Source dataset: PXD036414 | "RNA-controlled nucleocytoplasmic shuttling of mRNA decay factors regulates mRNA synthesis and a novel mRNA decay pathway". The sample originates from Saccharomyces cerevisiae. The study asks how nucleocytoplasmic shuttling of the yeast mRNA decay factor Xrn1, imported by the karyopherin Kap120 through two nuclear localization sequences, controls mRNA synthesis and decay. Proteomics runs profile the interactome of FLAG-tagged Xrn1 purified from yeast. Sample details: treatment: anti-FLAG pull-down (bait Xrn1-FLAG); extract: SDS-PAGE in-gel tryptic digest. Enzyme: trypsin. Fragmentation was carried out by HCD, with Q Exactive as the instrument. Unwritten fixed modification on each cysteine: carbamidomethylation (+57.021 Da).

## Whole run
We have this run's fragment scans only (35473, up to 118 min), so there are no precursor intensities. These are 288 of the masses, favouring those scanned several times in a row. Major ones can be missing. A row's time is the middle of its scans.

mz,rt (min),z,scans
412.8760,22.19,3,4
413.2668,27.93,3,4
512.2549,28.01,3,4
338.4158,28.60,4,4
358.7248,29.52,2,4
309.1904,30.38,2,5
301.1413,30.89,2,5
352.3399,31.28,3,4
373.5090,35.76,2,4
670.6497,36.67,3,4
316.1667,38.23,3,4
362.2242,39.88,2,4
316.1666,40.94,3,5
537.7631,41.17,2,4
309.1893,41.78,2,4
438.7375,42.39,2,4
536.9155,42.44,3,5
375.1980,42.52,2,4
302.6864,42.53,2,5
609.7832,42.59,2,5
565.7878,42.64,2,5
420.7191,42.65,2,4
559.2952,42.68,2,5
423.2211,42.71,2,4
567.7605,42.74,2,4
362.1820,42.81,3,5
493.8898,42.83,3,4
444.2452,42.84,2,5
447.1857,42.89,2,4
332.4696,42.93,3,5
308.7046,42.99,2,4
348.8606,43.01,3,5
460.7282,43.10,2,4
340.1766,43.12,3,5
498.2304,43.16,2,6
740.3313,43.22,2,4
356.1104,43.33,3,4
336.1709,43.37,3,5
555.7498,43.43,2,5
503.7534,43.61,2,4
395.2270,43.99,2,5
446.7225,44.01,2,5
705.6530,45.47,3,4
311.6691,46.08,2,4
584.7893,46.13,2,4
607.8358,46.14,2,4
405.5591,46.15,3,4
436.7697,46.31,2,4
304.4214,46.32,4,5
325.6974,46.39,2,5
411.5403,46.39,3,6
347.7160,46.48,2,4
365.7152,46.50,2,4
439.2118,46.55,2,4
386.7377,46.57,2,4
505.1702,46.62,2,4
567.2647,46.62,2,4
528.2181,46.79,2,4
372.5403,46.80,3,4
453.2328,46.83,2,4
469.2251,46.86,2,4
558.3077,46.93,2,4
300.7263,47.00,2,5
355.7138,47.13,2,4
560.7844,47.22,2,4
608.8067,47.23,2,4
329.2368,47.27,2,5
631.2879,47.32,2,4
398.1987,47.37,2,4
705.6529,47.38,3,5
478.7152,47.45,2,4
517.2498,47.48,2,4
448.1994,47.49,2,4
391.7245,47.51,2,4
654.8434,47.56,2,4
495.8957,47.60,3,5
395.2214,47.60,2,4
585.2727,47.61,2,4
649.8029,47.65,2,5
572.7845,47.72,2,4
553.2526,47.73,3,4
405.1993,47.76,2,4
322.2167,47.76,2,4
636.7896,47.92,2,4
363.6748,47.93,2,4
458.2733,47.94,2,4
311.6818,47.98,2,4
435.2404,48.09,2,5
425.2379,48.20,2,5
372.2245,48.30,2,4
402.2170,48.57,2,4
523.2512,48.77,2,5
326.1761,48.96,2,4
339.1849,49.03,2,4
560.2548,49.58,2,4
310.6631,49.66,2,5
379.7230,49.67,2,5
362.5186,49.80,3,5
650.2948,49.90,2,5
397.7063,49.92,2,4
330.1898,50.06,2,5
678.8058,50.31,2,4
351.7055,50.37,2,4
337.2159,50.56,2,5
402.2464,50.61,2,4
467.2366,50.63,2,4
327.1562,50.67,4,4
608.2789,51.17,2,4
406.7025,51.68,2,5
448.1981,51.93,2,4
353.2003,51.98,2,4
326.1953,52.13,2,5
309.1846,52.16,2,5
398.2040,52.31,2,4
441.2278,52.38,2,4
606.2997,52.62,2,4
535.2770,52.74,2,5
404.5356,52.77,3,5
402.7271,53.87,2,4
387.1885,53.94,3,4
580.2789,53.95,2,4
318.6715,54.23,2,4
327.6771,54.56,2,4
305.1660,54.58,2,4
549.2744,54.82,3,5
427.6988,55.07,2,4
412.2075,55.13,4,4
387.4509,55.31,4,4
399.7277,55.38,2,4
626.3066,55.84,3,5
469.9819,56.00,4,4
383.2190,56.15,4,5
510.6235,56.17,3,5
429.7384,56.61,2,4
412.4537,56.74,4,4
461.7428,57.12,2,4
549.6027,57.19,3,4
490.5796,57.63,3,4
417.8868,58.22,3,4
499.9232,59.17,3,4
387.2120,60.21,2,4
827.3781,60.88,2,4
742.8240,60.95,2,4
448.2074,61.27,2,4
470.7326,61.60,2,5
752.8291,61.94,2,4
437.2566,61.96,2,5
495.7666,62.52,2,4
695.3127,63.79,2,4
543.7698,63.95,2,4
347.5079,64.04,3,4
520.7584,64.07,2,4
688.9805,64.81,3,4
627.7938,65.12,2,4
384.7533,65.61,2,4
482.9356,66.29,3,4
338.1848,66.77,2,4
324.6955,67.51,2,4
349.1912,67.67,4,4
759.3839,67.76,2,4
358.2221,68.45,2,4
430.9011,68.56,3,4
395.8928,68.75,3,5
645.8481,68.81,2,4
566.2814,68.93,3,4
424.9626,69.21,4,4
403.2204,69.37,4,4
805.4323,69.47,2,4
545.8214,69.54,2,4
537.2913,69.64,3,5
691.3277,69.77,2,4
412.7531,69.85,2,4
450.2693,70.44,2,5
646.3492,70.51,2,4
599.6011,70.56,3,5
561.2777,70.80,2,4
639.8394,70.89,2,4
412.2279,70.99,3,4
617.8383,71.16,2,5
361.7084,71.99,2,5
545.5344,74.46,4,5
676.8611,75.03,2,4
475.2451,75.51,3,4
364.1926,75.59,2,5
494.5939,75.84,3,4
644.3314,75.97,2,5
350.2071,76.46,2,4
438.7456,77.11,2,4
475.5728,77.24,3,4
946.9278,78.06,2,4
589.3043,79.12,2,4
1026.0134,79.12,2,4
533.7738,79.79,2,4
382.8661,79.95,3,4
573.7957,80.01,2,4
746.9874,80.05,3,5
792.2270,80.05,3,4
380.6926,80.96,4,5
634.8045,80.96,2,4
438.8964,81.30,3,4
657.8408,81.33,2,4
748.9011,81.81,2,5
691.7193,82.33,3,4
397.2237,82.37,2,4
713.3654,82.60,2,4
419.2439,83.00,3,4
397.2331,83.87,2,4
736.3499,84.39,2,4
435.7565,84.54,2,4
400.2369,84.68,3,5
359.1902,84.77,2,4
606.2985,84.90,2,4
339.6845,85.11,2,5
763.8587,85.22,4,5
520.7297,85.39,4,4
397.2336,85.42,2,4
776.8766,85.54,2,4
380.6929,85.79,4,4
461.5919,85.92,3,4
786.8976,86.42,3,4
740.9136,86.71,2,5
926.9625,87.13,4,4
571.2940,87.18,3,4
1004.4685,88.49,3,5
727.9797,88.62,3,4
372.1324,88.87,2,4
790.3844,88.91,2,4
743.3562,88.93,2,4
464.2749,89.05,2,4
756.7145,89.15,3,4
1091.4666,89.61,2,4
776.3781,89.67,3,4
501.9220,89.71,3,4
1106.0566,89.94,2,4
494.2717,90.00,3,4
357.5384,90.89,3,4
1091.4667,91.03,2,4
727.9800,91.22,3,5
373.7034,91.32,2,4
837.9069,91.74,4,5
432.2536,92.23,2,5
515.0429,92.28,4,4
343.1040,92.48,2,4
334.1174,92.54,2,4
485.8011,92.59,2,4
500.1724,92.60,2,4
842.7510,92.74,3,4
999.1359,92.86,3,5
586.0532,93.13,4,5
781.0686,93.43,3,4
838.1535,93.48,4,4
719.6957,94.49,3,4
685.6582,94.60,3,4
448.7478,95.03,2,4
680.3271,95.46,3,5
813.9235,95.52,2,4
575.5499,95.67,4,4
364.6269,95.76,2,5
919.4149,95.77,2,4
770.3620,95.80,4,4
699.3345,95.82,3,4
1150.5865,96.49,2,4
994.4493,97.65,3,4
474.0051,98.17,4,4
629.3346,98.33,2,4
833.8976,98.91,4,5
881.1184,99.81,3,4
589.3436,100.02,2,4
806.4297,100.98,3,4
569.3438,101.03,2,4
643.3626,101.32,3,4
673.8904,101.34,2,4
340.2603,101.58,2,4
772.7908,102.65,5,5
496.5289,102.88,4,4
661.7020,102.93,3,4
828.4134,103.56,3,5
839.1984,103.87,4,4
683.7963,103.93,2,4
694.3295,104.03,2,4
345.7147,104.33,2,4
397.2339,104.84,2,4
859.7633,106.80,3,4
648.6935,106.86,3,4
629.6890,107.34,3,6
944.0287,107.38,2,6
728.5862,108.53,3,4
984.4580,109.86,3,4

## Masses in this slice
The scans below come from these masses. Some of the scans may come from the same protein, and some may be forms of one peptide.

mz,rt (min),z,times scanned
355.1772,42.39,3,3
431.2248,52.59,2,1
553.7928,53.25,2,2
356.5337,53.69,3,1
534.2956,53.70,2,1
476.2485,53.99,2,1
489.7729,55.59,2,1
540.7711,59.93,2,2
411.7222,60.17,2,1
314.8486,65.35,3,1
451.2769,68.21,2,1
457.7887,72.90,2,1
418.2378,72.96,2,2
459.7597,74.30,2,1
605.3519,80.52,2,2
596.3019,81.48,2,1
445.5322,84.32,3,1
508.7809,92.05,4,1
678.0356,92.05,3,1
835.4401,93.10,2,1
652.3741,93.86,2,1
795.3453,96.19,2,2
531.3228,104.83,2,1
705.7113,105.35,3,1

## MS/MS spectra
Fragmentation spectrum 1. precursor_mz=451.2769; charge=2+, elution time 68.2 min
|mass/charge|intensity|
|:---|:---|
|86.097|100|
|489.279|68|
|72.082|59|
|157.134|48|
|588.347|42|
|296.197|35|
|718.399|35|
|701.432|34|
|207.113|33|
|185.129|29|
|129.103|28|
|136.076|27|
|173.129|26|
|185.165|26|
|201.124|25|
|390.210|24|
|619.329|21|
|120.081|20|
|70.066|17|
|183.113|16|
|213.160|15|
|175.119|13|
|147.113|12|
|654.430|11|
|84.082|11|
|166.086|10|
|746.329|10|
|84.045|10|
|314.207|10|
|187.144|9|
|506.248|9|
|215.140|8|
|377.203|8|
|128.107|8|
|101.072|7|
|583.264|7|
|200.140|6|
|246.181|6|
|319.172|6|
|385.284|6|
Interpreted peaks:
175.12  y1 +R
319.17  y3 +SG
390.21  y4 +A
489.28  y5 +V
588.35  y6 +V
701.43  y7 +L
201.12  b2 +VT
314.21  b3 +L
183.11  b2-H2O
296.20  b3-H2O
173.13  a2
185.17  internal LV-CO
187.14  internal TL-CO
213.16  internal LV
215.14  internal TL
72.08  imm. V
86.10  imm. L/I
Peptide: VTLVVASGR
Probability correct: 99%
From: 27S pre-rRNA (guanosine(2922)-2'-O)-methyltransferase (SPB1, P25582)
Likely co-fragmented peptide: ALVLETEK/2 at m/z 451.76, with y1 147.11, b2 185.13, y3 377.20, y4 506.25, y5 619.33, y6 718.40

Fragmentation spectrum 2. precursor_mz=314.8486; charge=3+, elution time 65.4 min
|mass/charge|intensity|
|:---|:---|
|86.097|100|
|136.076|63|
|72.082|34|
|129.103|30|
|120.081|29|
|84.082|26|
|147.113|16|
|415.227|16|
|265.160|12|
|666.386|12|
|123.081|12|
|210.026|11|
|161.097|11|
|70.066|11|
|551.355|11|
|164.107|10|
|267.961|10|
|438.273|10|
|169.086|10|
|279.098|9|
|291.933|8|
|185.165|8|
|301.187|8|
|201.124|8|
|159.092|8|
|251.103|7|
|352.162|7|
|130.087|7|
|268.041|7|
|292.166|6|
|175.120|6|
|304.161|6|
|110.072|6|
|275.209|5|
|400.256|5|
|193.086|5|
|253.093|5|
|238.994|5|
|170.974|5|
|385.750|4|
Interpreted peaks:
147.11  y1 +K
275.21  y2 +K
438.27  y3 +Y
551.36  y4 +I
666.39  y5 +D
415.23  y6^2 +Y
129.10  y1-H2O
130.09  y1-NH3
251.10  internal YD-CO
279.10  internal YD
292.17  internal YK
84.08  imm. K-NH3
86.10  imm. L/I
136.08  imm. Y
Peptide: LYDIYKK
Probability correct: 99%
From: AMP deaminase (AMD1, P15274)

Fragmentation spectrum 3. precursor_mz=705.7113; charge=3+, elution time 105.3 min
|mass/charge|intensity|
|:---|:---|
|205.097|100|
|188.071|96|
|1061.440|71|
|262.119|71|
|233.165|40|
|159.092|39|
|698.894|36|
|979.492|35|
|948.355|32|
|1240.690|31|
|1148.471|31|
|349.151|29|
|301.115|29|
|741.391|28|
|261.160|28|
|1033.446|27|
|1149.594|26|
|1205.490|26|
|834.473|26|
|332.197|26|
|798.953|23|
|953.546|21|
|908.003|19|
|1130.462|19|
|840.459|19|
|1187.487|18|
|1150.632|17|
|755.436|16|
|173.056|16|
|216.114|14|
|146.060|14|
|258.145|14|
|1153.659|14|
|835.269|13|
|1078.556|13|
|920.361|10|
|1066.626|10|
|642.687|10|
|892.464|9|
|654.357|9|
Interpreted peaks:
654.36  y5
741.39  y6 +S
840.46  y7 +V
953.55  y8 +L
1066.63  y9 +L
1153.66  y10 +S
1240.69  y11 +S
698.89  y13^2 +GV
755.44  y14^2 +L
798.95  y15^2 +S
834.47  y16^2 +A
908.00  y17^2 +F
173.06  b2 +GD
301.12  b3 +Q
258.15  y2-NH3
Peptide: GDQFASLGVSSLLVSHLEQK
Probability correct: 99%
From: ATP-dependent RNA helicase DBP7 (DBP7, P36120)

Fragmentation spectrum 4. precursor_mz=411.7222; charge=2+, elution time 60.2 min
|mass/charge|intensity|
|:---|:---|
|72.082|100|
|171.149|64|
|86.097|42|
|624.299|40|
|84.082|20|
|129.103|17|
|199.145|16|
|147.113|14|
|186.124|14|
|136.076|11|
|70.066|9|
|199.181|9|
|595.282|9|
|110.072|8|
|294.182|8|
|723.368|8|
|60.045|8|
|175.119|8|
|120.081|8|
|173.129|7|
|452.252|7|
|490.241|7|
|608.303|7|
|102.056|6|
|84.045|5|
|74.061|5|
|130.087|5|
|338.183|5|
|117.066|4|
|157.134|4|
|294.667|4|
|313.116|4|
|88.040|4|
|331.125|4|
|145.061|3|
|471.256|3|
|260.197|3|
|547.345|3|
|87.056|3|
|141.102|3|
Interpreted peaks:
147.11  y1 +K
294.18  y2 +F
452.25  y4 +SA
624.30  y6 +GD
723.37  y7 +V
199.15  b2 +VV
129.10  y1-H2O
130.09  y1-NH3
171.15  a2
331.13  internal GDSA
60.05  imm. S
72.08  imm. V
84.08  imm. K-NH3
88.04  imm. D
120.08  imm. F
Peptide: VVGDSAFK
Probability correct: 99%
From: ATP-dependent RNA helicase DBP7 (DBP7, P36120)

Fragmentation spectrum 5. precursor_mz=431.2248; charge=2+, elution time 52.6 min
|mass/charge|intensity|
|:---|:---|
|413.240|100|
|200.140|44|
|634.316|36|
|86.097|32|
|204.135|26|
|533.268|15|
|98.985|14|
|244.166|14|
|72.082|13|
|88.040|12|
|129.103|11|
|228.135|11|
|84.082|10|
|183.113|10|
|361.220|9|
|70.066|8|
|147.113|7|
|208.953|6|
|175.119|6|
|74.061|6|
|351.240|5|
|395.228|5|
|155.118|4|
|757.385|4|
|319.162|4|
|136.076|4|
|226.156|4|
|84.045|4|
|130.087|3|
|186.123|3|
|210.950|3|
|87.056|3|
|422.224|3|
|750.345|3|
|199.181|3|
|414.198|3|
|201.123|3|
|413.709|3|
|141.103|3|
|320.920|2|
Interpreted peaks:
175.12  y1 +R
361.22  y3 +SV
533.27  y5 +GD
634.32  y6 +T
228.14  b2 +NL
87.06  a1
200.14  a2
422.22  prec-H2O^2
72.08  imm. V
74.06  imm. T
86.10  imm. L/I
88.04  imm. D
Peptide: NLTGDSVR
Probability correct: 95%
From: ATP-dependent RNA helicase DBP7 (DBP7, P36120)

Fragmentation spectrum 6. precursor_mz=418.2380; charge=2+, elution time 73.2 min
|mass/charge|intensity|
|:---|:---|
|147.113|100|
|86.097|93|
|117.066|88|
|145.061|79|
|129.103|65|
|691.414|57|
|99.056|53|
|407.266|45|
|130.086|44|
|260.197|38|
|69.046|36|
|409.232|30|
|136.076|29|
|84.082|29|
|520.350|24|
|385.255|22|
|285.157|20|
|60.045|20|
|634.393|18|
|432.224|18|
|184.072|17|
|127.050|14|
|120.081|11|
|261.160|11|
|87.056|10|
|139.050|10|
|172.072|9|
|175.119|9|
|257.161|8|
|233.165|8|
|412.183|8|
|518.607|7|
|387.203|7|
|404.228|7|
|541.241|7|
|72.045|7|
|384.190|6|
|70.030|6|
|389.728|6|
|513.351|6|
Interpreted peaks:
147.11  y1 +K
260.20  y2 +I
407.27  y3 +F
520.35  y4 +I
634.39  y5 +N
691.41  y6 +G
389.73  y7^2 +S
145.06  b2 +GS
129.10  y1-H2O
130.09  y1-NH3
127.05  b2-H2O
184.07  b3-H2O
412.18  b5-NH3
117.07  a2
409.23  prec-H2O^2
172.07  internal GN
233.17  internal IF-CO
261.16  internal IF
285.16  internal GNI
432.22  internal GNIF
60.05  imm. S
84.08  imm. K-NH3
86.10  imm. L/I
87.06  imm. N
120.08  imm. F
Peptide: GSGNIFIK
Probability correct: 99%
From: Polyadenylate-binding protein, cytoplasmic and nuclear (PAB1, P04147)

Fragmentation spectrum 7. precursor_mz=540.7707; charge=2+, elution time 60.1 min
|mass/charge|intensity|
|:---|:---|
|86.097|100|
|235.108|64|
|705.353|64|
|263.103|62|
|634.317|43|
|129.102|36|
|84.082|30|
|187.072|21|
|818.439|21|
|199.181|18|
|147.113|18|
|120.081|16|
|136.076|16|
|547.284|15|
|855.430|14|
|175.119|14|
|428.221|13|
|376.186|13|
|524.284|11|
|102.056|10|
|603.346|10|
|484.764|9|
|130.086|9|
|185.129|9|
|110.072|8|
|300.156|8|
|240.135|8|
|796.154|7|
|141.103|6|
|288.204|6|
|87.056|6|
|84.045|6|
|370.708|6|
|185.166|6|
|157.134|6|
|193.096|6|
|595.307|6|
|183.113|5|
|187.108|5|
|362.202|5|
Interpreted peaks:
147.11  y1 +K
362.20  y3 +QS
547.28  y5 +GQ
634.32  y6 +S
705.35  y7 +A
818.44  y8 +I
263.10  b2 +DF
376.19  b3 +I
129.10  y1-H2O
130.09  y1-NH3
235.11  a2
157.13  internal IA-CO
185.13  internal IA
84.05  imm. Q-NH3
84.08  imm. K-NH3
86.10  imm. L/I
120.08  imm. F
Peptide: DFIASGQQSK
Probability correct: 99%
From: ATP-dependent RNA helicase DBP7 (DBP7, P36120)

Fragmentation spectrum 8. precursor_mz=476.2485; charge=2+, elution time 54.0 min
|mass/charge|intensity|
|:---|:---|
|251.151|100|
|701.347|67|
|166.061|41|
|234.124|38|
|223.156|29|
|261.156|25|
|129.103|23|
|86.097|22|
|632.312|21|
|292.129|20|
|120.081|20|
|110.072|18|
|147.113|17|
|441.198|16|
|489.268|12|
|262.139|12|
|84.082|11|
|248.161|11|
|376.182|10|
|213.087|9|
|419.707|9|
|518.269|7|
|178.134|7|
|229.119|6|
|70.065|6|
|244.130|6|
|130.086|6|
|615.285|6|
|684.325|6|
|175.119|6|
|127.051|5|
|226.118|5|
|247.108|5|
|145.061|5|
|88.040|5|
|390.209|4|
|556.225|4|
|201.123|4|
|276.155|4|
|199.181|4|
Interpreted peaks:
147.11  y1 +K
261.16  y2 +N
376.18  y3 +D
489.27  y4 +I
701.35  y6 +PD
419.71  y7^2 +H
251.15  b2 +LH
129.10  y1-H2O
130.09  y1-NH3
244.13  y2-NH3
684.33  y6-NH3
223.16  a2
201.12  internal DI-CO
213.09  internal PD
229.12  internal DI
441.20  internal PDID
70.07  imm. P
84.08  imm. K-NH3
86.10  imm. L/I
88.04  imm. D
110.07  imm. H
Peptide: LHPDIDNK
Probability correct: 99%
From: Polyadenylate-binding protein, cytoplasmic and nuclear (PAB1, P04147)

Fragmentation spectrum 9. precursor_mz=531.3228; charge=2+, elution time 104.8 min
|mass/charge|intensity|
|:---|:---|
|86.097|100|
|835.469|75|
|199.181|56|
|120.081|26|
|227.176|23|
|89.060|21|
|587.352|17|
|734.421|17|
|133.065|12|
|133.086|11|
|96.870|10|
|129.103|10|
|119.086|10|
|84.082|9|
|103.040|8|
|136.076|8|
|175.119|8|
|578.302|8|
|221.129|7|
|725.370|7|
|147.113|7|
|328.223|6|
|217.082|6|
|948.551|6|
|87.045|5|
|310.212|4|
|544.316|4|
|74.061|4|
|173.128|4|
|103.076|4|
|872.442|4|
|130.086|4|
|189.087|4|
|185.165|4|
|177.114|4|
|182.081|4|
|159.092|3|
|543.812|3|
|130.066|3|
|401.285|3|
Interpreted peaks:
175.12  y1 +R
401.29  y3 +LL
587.35  y5 +GE
734.42  y6 +F
835.47  y7 +T
948.55  y8 +I
227.18  b2 +II
328.22  b3 +T
310.21  b3-H2O
199.18  a2
74.06  imm. T
86.10  imm. L/I
120.08  imm. F
Peptide: IITFGELLR
Probability correct: 99%
From: Acetyl-coenzyme A synthetase 2 (ACS2, P52910)

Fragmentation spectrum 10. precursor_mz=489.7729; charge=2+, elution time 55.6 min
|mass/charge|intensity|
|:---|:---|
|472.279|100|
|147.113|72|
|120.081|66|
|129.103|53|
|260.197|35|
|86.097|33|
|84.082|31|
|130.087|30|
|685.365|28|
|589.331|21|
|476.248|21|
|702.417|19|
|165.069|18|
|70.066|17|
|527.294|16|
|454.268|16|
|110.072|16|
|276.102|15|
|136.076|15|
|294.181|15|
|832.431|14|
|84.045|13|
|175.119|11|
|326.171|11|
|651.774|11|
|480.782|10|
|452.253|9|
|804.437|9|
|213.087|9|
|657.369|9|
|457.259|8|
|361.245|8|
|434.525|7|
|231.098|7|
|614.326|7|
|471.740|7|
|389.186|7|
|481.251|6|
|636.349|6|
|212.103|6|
Compared with scan 4, this peptide measures about 156.10 Da heavier. Shared peaks include that scan's y1, y2 and y4.
Interpreted peaks:
147.11  y1 +K
294.18  y2 +F
452.25  y4 +SA
527.29  b5
614.33  b6 +S
685.37  b7 +A
832.43  b8 +F
129.10  y1-H2O
130.09  y1-NH3
657.37  a7
804.44  a8
84.08  imm. K-NH3
120.08  imm. F
Peptide: RVVGDSAFK
Probability correct: 98%
From: ATP-dependent RNA helicase DBP7 (DBP7, P36120)
Likely co-fragmented peptide: M[+15.9949]QLLSGGQK/2 at m/z 489.26, with b2 276.10, b3 389.19, y5 476.25, y6 589.33, y7 702.42

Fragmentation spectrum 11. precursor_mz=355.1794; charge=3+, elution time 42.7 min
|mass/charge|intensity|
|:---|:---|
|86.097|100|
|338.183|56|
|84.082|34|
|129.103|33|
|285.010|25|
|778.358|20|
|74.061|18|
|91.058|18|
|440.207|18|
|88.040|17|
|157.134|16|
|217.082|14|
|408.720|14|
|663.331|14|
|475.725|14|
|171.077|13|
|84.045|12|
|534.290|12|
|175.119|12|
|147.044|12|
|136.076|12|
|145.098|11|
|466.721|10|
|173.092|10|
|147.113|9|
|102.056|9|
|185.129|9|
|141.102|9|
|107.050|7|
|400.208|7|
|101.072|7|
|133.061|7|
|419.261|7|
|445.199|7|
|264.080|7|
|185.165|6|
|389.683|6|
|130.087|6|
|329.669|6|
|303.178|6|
Interpreted peaks:
147.11  y1 +K
74.06  y1^2
419.26  y4 +GKS
534.29  y5 +N[+0.9840]
663.33  y6 +E
778.36  y7 +D
389.68  y7^2
440.21  y8^2 +T
475.73  y9^2 +A
185.13  b2 +IA
129.10  y1-H2O
130.09  y1-NH3
466.72  y9-H2O^2
157.13  a2
145.10  internal AT-CO
173.09  internal AT
217.08  internal TD
84.05  imm. E-H2O
84.08  imm. K-NH3
86.10  imm. L/I
88.04  imm. D
102.06  imm. E
Peptide: IATDEN[+0.9840]GKSK
Probability correct: 99%
From: Polyadenylate-binding protein, cytoplasmic and nuclear (PAB1, P04147)

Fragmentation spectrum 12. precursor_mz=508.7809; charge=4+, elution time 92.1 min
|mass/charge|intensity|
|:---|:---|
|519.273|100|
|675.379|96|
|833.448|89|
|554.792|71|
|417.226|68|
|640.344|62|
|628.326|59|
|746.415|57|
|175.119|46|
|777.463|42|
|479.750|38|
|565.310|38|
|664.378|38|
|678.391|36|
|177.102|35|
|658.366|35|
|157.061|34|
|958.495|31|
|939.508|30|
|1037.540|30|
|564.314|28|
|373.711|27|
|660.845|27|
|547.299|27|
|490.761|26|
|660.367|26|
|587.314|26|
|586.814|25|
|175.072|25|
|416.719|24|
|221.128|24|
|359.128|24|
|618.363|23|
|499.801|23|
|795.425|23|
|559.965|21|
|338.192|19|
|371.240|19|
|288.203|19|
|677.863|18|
Interpreted peaks:
175.12  y1 +R
618.36  y5
675.38  y6 +G
338.19  y6^2
746.42  y7 +A
373.71  y7^2
833.45  y8 +S
417.23  y8^2
490.76  y9^2 +F
1037.54  y10 +G
519.27  y10^2
554.79  y11^2 +A
628.33  y12^2 +F
677.86  y13^2 +V
559.97  y16^3 +HSV
640.34  y19^3 +GAI
678.39  b7
777.46  b8 +V
Peptide: IGAIHSVVFAGFSAGSLKDR
Probability correct: 99%
From: Acetyl-coenzyme A synthetase 2 (ACS2, P52910)

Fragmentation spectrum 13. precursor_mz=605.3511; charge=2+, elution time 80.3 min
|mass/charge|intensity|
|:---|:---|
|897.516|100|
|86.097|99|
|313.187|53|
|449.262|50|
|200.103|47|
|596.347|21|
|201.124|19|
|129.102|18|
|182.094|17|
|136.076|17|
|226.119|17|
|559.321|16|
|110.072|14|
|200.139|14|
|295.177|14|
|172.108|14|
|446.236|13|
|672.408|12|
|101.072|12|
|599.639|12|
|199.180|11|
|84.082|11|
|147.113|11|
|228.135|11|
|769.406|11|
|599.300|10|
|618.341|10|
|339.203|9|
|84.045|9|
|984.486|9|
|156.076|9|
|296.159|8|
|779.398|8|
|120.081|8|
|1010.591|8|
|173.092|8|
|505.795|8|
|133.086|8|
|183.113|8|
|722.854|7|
Interpreted peaks:
147.11  y1 +K
446.24  y5
559.32  y6 +I
672.41  y7 +I
897.52  y9 +PQ
449.26  y9^2
1010.59  y10 +I
200.10  b2 +QA
313.19  b3 +I
129.10  y1-H2O
182.09  b2-H2O
295.18  b3-H2O
296.16  b3-NH3
101.07  a1
172.11  a2
596.35  prec-H2O^2
226.12  internal PQ
339.20  internal IPQ
84.05  imm. Q-NH3
84.08  imm. K-NH3
86.10  imm. L/I
Peptide: QAIPQIIGNAGK
Probability correct: 99%
From: ATP-dependent RNA helicase DBP7 (DBP7, P36120)

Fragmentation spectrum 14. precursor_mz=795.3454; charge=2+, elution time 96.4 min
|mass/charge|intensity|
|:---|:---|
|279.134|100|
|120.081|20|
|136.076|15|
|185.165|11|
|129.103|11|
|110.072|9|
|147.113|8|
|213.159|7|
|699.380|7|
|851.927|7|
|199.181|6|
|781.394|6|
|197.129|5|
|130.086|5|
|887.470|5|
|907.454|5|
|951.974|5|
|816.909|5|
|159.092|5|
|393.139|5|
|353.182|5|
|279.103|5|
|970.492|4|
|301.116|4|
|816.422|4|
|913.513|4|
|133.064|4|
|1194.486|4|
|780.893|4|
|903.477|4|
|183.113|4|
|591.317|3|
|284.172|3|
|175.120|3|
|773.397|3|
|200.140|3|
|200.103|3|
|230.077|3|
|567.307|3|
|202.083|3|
Interpreted peaks: nothing assigned
Peptide: no confident match

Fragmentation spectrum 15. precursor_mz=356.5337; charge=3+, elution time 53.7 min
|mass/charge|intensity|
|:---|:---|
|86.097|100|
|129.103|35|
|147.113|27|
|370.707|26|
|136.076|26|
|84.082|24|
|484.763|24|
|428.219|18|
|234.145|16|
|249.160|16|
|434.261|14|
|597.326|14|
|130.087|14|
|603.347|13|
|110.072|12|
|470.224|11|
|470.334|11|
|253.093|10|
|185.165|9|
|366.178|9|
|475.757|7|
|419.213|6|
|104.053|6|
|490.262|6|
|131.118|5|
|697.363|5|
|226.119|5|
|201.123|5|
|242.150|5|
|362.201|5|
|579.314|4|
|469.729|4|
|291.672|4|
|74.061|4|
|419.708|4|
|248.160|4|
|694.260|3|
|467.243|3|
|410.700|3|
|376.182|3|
Interpreted peaks:
147.11  y1 +K
74.06  y1^2
248.16  y2 +T
362.20  y3 +N
490.26  y4 +Q
603.35  y5 +L
370.71  y6^2 +H
428.22  y7^2 +D
484.76  y8^2 +L
129.10  y1-H2O
130.09  y1-NH3
419.21  y7-H2O^2
419.71  y7-NH3^2
475.76  y8-H2O^2
185.17  a2
242.15  internal LQ
253.09  internal DH
366.18  internal LDH
84.08  imm. K-NH3
86.10  imm. L/I
110.07  imm. H
Peptide: VLDHLQNTK
Probability correct: 99%
From: ATP-dependent RNA helicase DBP7 (DBP7, P36120)

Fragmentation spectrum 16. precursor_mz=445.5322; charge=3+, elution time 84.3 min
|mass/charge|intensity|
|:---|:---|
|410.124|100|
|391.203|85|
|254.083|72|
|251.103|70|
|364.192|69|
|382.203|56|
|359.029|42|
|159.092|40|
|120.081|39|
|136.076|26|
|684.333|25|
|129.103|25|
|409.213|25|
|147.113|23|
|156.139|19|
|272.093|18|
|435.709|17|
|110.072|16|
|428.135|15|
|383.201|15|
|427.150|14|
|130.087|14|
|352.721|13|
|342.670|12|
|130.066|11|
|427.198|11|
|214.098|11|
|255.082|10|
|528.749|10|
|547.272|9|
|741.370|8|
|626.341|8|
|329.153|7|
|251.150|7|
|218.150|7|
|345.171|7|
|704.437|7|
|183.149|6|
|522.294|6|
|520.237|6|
Interpreted peaks:
147.11  y1 +K
218.15  y2 +A
547.27  y5 +EEA
684.33  y6 +H
342.67  y6^2
435.71  y7^2 +W
528.75  y8^2 +W
129.10  y1-H2O
130.09  y1-NH3
427.20  y7-NH3^2
520.24  y8-NH3^2
251.10  a2
110.07  imm. H
136.08  imm. Y
159.09  imm. W
Peptide: DYWWHEEAAK
Probability correct: 99%
From: Acetyl-coenzyme A synthetase 2 (ACS2, P52910)

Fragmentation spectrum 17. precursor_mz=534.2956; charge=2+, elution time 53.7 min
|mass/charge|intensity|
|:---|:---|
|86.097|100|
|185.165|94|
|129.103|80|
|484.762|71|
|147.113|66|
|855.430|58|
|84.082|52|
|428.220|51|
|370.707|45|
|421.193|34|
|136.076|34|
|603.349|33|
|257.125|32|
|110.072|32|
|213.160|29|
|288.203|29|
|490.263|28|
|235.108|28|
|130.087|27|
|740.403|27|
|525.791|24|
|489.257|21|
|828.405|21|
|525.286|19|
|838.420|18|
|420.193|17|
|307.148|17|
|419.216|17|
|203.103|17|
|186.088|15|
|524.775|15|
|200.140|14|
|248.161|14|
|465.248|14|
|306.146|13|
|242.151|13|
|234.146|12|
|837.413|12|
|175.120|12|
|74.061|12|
The same neutral mass as scan 15, in a different charge state and at about the same time. Recurring here: that scan's y1, y2, y4, y5, y6^2, y7^2 and y8^2.
Interpreted peaks:
147.11  y1 +K
248.16  y2 +T
490.26  y4 +QN
603.35  y5 +L
740.40  y6 +H
370.71  y6^2
855.43  y7 +D
428.22  y7^2
484.76  y8^2 +L
213.16  b2 +VL
465.25  b4 +DH
129.10  y1-H2O
130.09  y1-NH3
419.22  y7-H2O^2
185.17  a2
242.15  internal LQ
74.06  imm. T
84.08  imm. K-NH3
86.10  imm. L/I
110.07  imm. H
Peptide: VLDHLQNTK
Probability correct: 99%
From: ATP-dependent RNA helicase DBP7 (DBP7, P36120)

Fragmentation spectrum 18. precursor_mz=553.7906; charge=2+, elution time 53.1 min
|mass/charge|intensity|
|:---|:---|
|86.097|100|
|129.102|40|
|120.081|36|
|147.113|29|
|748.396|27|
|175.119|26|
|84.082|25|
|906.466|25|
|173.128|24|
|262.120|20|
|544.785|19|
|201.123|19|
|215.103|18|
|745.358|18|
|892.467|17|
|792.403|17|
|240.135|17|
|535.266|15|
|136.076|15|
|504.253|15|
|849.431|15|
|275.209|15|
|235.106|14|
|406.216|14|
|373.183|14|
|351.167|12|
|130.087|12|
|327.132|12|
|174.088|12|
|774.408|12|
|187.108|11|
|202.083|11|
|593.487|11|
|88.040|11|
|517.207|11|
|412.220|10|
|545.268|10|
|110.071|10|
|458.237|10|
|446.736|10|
Interpreted peaks:
175.12  y1 +R
792.40  y5
849.43  y6 +G
504.25  y8^2 +TG
201.12  b2 +VT
240.14  b3-H2O
173.13  a2
544.79  prec-H2O^2
84.08  imm. K-NH3
88.04  imm. D
Peptide: VTGGRW[+31.9898]KDR
Probability correct: 75%
From: ATP-dependent RNA helicase DBP7 (DBP7, P36120), if the peptide is right

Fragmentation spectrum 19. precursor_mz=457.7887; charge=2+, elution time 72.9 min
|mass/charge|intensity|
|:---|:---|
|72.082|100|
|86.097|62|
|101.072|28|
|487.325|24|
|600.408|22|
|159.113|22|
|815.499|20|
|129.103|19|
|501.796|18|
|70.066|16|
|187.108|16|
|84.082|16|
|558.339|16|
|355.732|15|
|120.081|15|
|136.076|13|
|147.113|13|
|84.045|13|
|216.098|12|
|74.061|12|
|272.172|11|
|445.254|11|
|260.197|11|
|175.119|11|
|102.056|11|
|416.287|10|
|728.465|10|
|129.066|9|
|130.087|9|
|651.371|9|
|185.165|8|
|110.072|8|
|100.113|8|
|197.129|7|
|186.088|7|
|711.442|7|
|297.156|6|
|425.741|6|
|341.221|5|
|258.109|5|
Interpreted peaks:
147.11  y1 +K
260.20  y2 +L
416.29  y4 +GV
487.33  y5 +A
600.41  y6 +I
728.47  y7 +Q
815.50  y8 +S
187.11  b2 +VS
129.10  y1-H2O
130.09  y1-NH3
711.44  y7-NH3
297.16  b3-H2O
159.11  a2
129.07  internal AG
216.10  internal SQ
341.22  internal IAGV
72.08  imm. V
84.05  imm. Q-NH3
84.08  imm. K-NH3
86.10  imm. L/I
101.07  imm. Q
Peptide: VSQIAGVLK
Probability correct: 99%
From: Acetyl-coenzyme A synthetase 2 (ACS2, P52910)

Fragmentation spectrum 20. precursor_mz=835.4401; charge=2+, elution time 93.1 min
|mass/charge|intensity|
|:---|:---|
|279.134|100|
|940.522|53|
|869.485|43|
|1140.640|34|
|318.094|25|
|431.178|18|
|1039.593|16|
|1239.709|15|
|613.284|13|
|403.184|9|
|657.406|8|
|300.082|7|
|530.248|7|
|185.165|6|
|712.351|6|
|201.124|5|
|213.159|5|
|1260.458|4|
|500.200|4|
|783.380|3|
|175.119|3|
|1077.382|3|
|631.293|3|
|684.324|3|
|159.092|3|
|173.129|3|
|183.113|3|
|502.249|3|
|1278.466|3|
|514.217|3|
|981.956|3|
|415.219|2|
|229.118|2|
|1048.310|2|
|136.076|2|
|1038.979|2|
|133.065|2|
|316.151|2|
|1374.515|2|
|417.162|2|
Interpreted peaks:
175.12  y1 +R
657.41  y5
869.49  y7 +PD
940.52  y8 +A
1039.59  y9 +V
1140.64  y10 +T
1239.71  y11 +V
318.09  b3 +DSD
431.18  b4 +I
530.25  b5 +V
631.29  b6 +T
300.08  b3-H2O
613.28  b6-H2O
712.35  b7-H2O
403.18  a4
502.25  a5
173.13  internal VT-CO
183.11  internal VT-H2O
185.17  internal IV-CO
201.12  internal VT
213.16  internal IV
229.12  internal DI
316.15  internal SDI
415.22  internal SDIV
Peptide: DSDIVTVAPDQLLQR
Probability correct: 99%
From: ATP-dependent RNA helicase DBP7 (DBP7, P36120)

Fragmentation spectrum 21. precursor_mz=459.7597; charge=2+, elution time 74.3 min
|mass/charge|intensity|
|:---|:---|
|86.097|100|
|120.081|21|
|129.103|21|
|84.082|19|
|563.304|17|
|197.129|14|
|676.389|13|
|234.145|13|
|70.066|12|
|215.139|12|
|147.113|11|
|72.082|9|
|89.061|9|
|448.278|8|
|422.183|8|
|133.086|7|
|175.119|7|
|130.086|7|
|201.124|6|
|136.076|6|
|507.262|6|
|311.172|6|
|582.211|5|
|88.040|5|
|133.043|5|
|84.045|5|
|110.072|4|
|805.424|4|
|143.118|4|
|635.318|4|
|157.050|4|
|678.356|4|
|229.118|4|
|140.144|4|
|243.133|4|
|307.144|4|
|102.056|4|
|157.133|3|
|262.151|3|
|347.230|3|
Interpreted peaks:
147.11  y1 +K
234.15  y2 +S
347.23  y3 +I
448.28  y4 +T
563.30  y5 +D
676.39  y6 +L
243.13  b2 +EL
129.10  y1-H2O
130.09  y1-NH3
102.06  a1
215.14  a2
201.12  internal IS
229.12  internal LD
84.05  imm. E-H2O
84.08  imm. K-NH3
86.10  imm. L/I
88.04  imm. D
Peptide: ELLDTISK
Probability correct: 99%
From: Glycerol-3-phosphate O-acyltransferase 1 (SCT1, P32784)

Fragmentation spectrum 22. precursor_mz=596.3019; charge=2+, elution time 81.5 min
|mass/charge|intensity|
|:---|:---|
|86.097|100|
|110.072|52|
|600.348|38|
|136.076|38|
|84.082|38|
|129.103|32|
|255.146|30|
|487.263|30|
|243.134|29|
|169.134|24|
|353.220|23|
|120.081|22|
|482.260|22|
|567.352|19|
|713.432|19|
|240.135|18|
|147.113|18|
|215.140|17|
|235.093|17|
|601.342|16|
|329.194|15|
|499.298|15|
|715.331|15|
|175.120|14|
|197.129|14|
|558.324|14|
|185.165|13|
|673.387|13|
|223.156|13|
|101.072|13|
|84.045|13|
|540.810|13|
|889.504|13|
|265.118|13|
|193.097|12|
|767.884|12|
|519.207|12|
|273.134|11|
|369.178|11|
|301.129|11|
Interpreted peaks:
175.12  y1 +R
329.19  y3 +PG
487.26  y5 +GT
600.35  y6 +I
713.43  y7 +I
86.10  imm. L/I
120.08  imm. F
Peptide: GCNFIIGTPGR
Probability correct: 99%
From: ATP-dependent RNA helicase DBP7 (DBP7, P36120)

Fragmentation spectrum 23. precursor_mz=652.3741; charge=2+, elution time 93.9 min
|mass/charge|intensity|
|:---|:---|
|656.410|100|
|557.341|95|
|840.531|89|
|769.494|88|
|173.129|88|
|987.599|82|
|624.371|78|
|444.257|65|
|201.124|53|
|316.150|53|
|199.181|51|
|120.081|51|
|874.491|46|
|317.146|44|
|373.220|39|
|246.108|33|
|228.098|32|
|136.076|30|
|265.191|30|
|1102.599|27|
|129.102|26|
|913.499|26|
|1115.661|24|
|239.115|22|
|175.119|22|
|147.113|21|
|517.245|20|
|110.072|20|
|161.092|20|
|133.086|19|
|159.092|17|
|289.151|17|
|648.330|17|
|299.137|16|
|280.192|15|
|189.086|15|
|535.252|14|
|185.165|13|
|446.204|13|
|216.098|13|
Interpreted peaks:
175.12  y1 +R
373.22  y3 +PT
444.26  y4 +A
557.34  y5 +I
656.41  y6 +V
769.49  y7 +L
840.53  y8 +A
987.60  y9 +F
1115.66  y11 +GA
189.09  b2 +TS
246.11  b3 +G
317.15  b4 +A
535.25  b6 +FA
648.33  b7 +L
228.10  b3-H2O
299.14  b4-H2O
446.20  b5-H2O
517.25  b6-H2O
161.09  a2
289.15  a4
216.10  internal SGA
120.08  imm. F
Peptide: TSGAFALVIAPTR
Probability correct: 99%
From: ATP-dependent RNA helicase DBP7 (DBP7, P36120)

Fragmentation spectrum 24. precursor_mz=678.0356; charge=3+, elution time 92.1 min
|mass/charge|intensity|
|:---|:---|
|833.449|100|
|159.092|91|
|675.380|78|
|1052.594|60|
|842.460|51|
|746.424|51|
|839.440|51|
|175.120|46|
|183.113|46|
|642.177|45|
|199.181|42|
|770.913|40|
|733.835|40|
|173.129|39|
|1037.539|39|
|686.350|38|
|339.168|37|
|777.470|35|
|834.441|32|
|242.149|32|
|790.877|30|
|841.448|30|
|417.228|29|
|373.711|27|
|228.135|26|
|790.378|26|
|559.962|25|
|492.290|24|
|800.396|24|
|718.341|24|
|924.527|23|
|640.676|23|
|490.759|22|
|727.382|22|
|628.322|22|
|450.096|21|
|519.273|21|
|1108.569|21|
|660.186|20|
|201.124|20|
The same neutral mass as scan 12, at another charge and at about the same time. Shared peaks include scan 12's y7, y7^2, y8, y8^2, y9^2, y10, y10^2 and y12^2.
Interpreted peaks:
175.12  y1 +R
675.38  y6
746.42  y7 +A
373.71  y7^2
833.45  y8 +S
417.23  y8^2
490.76  y9^2 +F
1037.54  y10 +G
519.27  y10^2
1108.57  y11 +A
628.32  y12^2 +F
727.38  y14^2 +VV
770.91  y15^2 +S
839.44  y16^2 +H
242.15  b3 +IGA
492.29  b5 +IH
777.47  b8 +SVV
924.53  b9 +F
1052.59  b11 +AG
173.13  internal SL-CO
183.11  internal SL-H2O
201.12  internal SL
Peptide: IGAIHSVVFAGFSAGSLKDR
Probability correct: 99%
From: Acetyl-coenzyme A synthetase 2 (ACS2, P52910)

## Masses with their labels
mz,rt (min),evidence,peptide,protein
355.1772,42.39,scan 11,IATDEN[+0.9840]GKSK,PAB1
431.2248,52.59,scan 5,NLTGDSVR,DBP7
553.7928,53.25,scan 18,VTGGRW[+31.9898]KDR (uncertain),"DBP7, if the peptide is right"
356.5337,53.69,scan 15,VLDHLQNTK,DBP7
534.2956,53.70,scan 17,VLDHLQNTK,DBP7
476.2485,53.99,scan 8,LHPDIDNK,PAB1
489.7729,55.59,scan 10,RVVGDSAFK,DBP7
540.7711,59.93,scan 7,DFIASGQQSK,DBP7
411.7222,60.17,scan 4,VVGDSAFK,DBP7
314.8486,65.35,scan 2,LYDIYKK,AMD1
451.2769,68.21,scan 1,VTLVVASGR,SPB1
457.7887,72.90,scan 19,VSQIAGVLK,ACS2
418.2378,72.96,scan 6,GSGNIFIK,PAB1
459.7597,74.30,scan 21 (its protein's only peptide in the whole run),ELLDTISK,SCT1 (rests on one peptide)
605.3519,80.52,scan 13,QAIPQIIGNAGK,DBP7
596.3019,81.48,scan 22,GCNFIIGTPGR,DBP7
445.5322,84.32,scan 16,DYWWHEEAAK,ACS2
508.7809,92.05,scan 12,IGAIHSVVFAGFSAGSLKDR,ACS2
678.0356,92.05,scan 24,IGAIHSVVFAGFSAGSLKDR,ACS2
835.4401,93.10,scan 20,DSDIVTVAPDQLLQR,DBP7
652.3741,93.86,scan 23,TSGAFALVIAPTR,DBP7
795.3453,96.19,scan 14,unknown,-
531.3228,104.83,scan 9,IITFGELLR,ACS2
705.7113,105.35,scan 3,GDQFASLGVSSLLVSHLEQK,DBP7

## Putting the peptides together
- Scans 3, 4, 5, 7, 10, 13, 15, 17, 20, 22 and 23: 10 peptides of ATP-dependent RNA helicase DBP7 (DBP7, P36120). These scans cover residues 142-161, 173-184, 219-231, 272-291, 379-393, 416-425, 455-462 and 646-654 of its 742 residues. Scan 18 may belong here too.
- Scans 6, 8 and 11: 3 peptides of Polyadenylate-binding protein, cytoplasmic and nuclear (PAB1, P04147). These scans cover residues 124-131, 133-140 and 157-166 of its 577 residues.
- Scans 9, 12, 16, 19 and 24: 4 peptides of Acetyl-coenzyme A synthetase 2 (ACS2, P52910). These scans cover residues 122-130, 132-140, 170-189 and 248-257 of its 683 residues.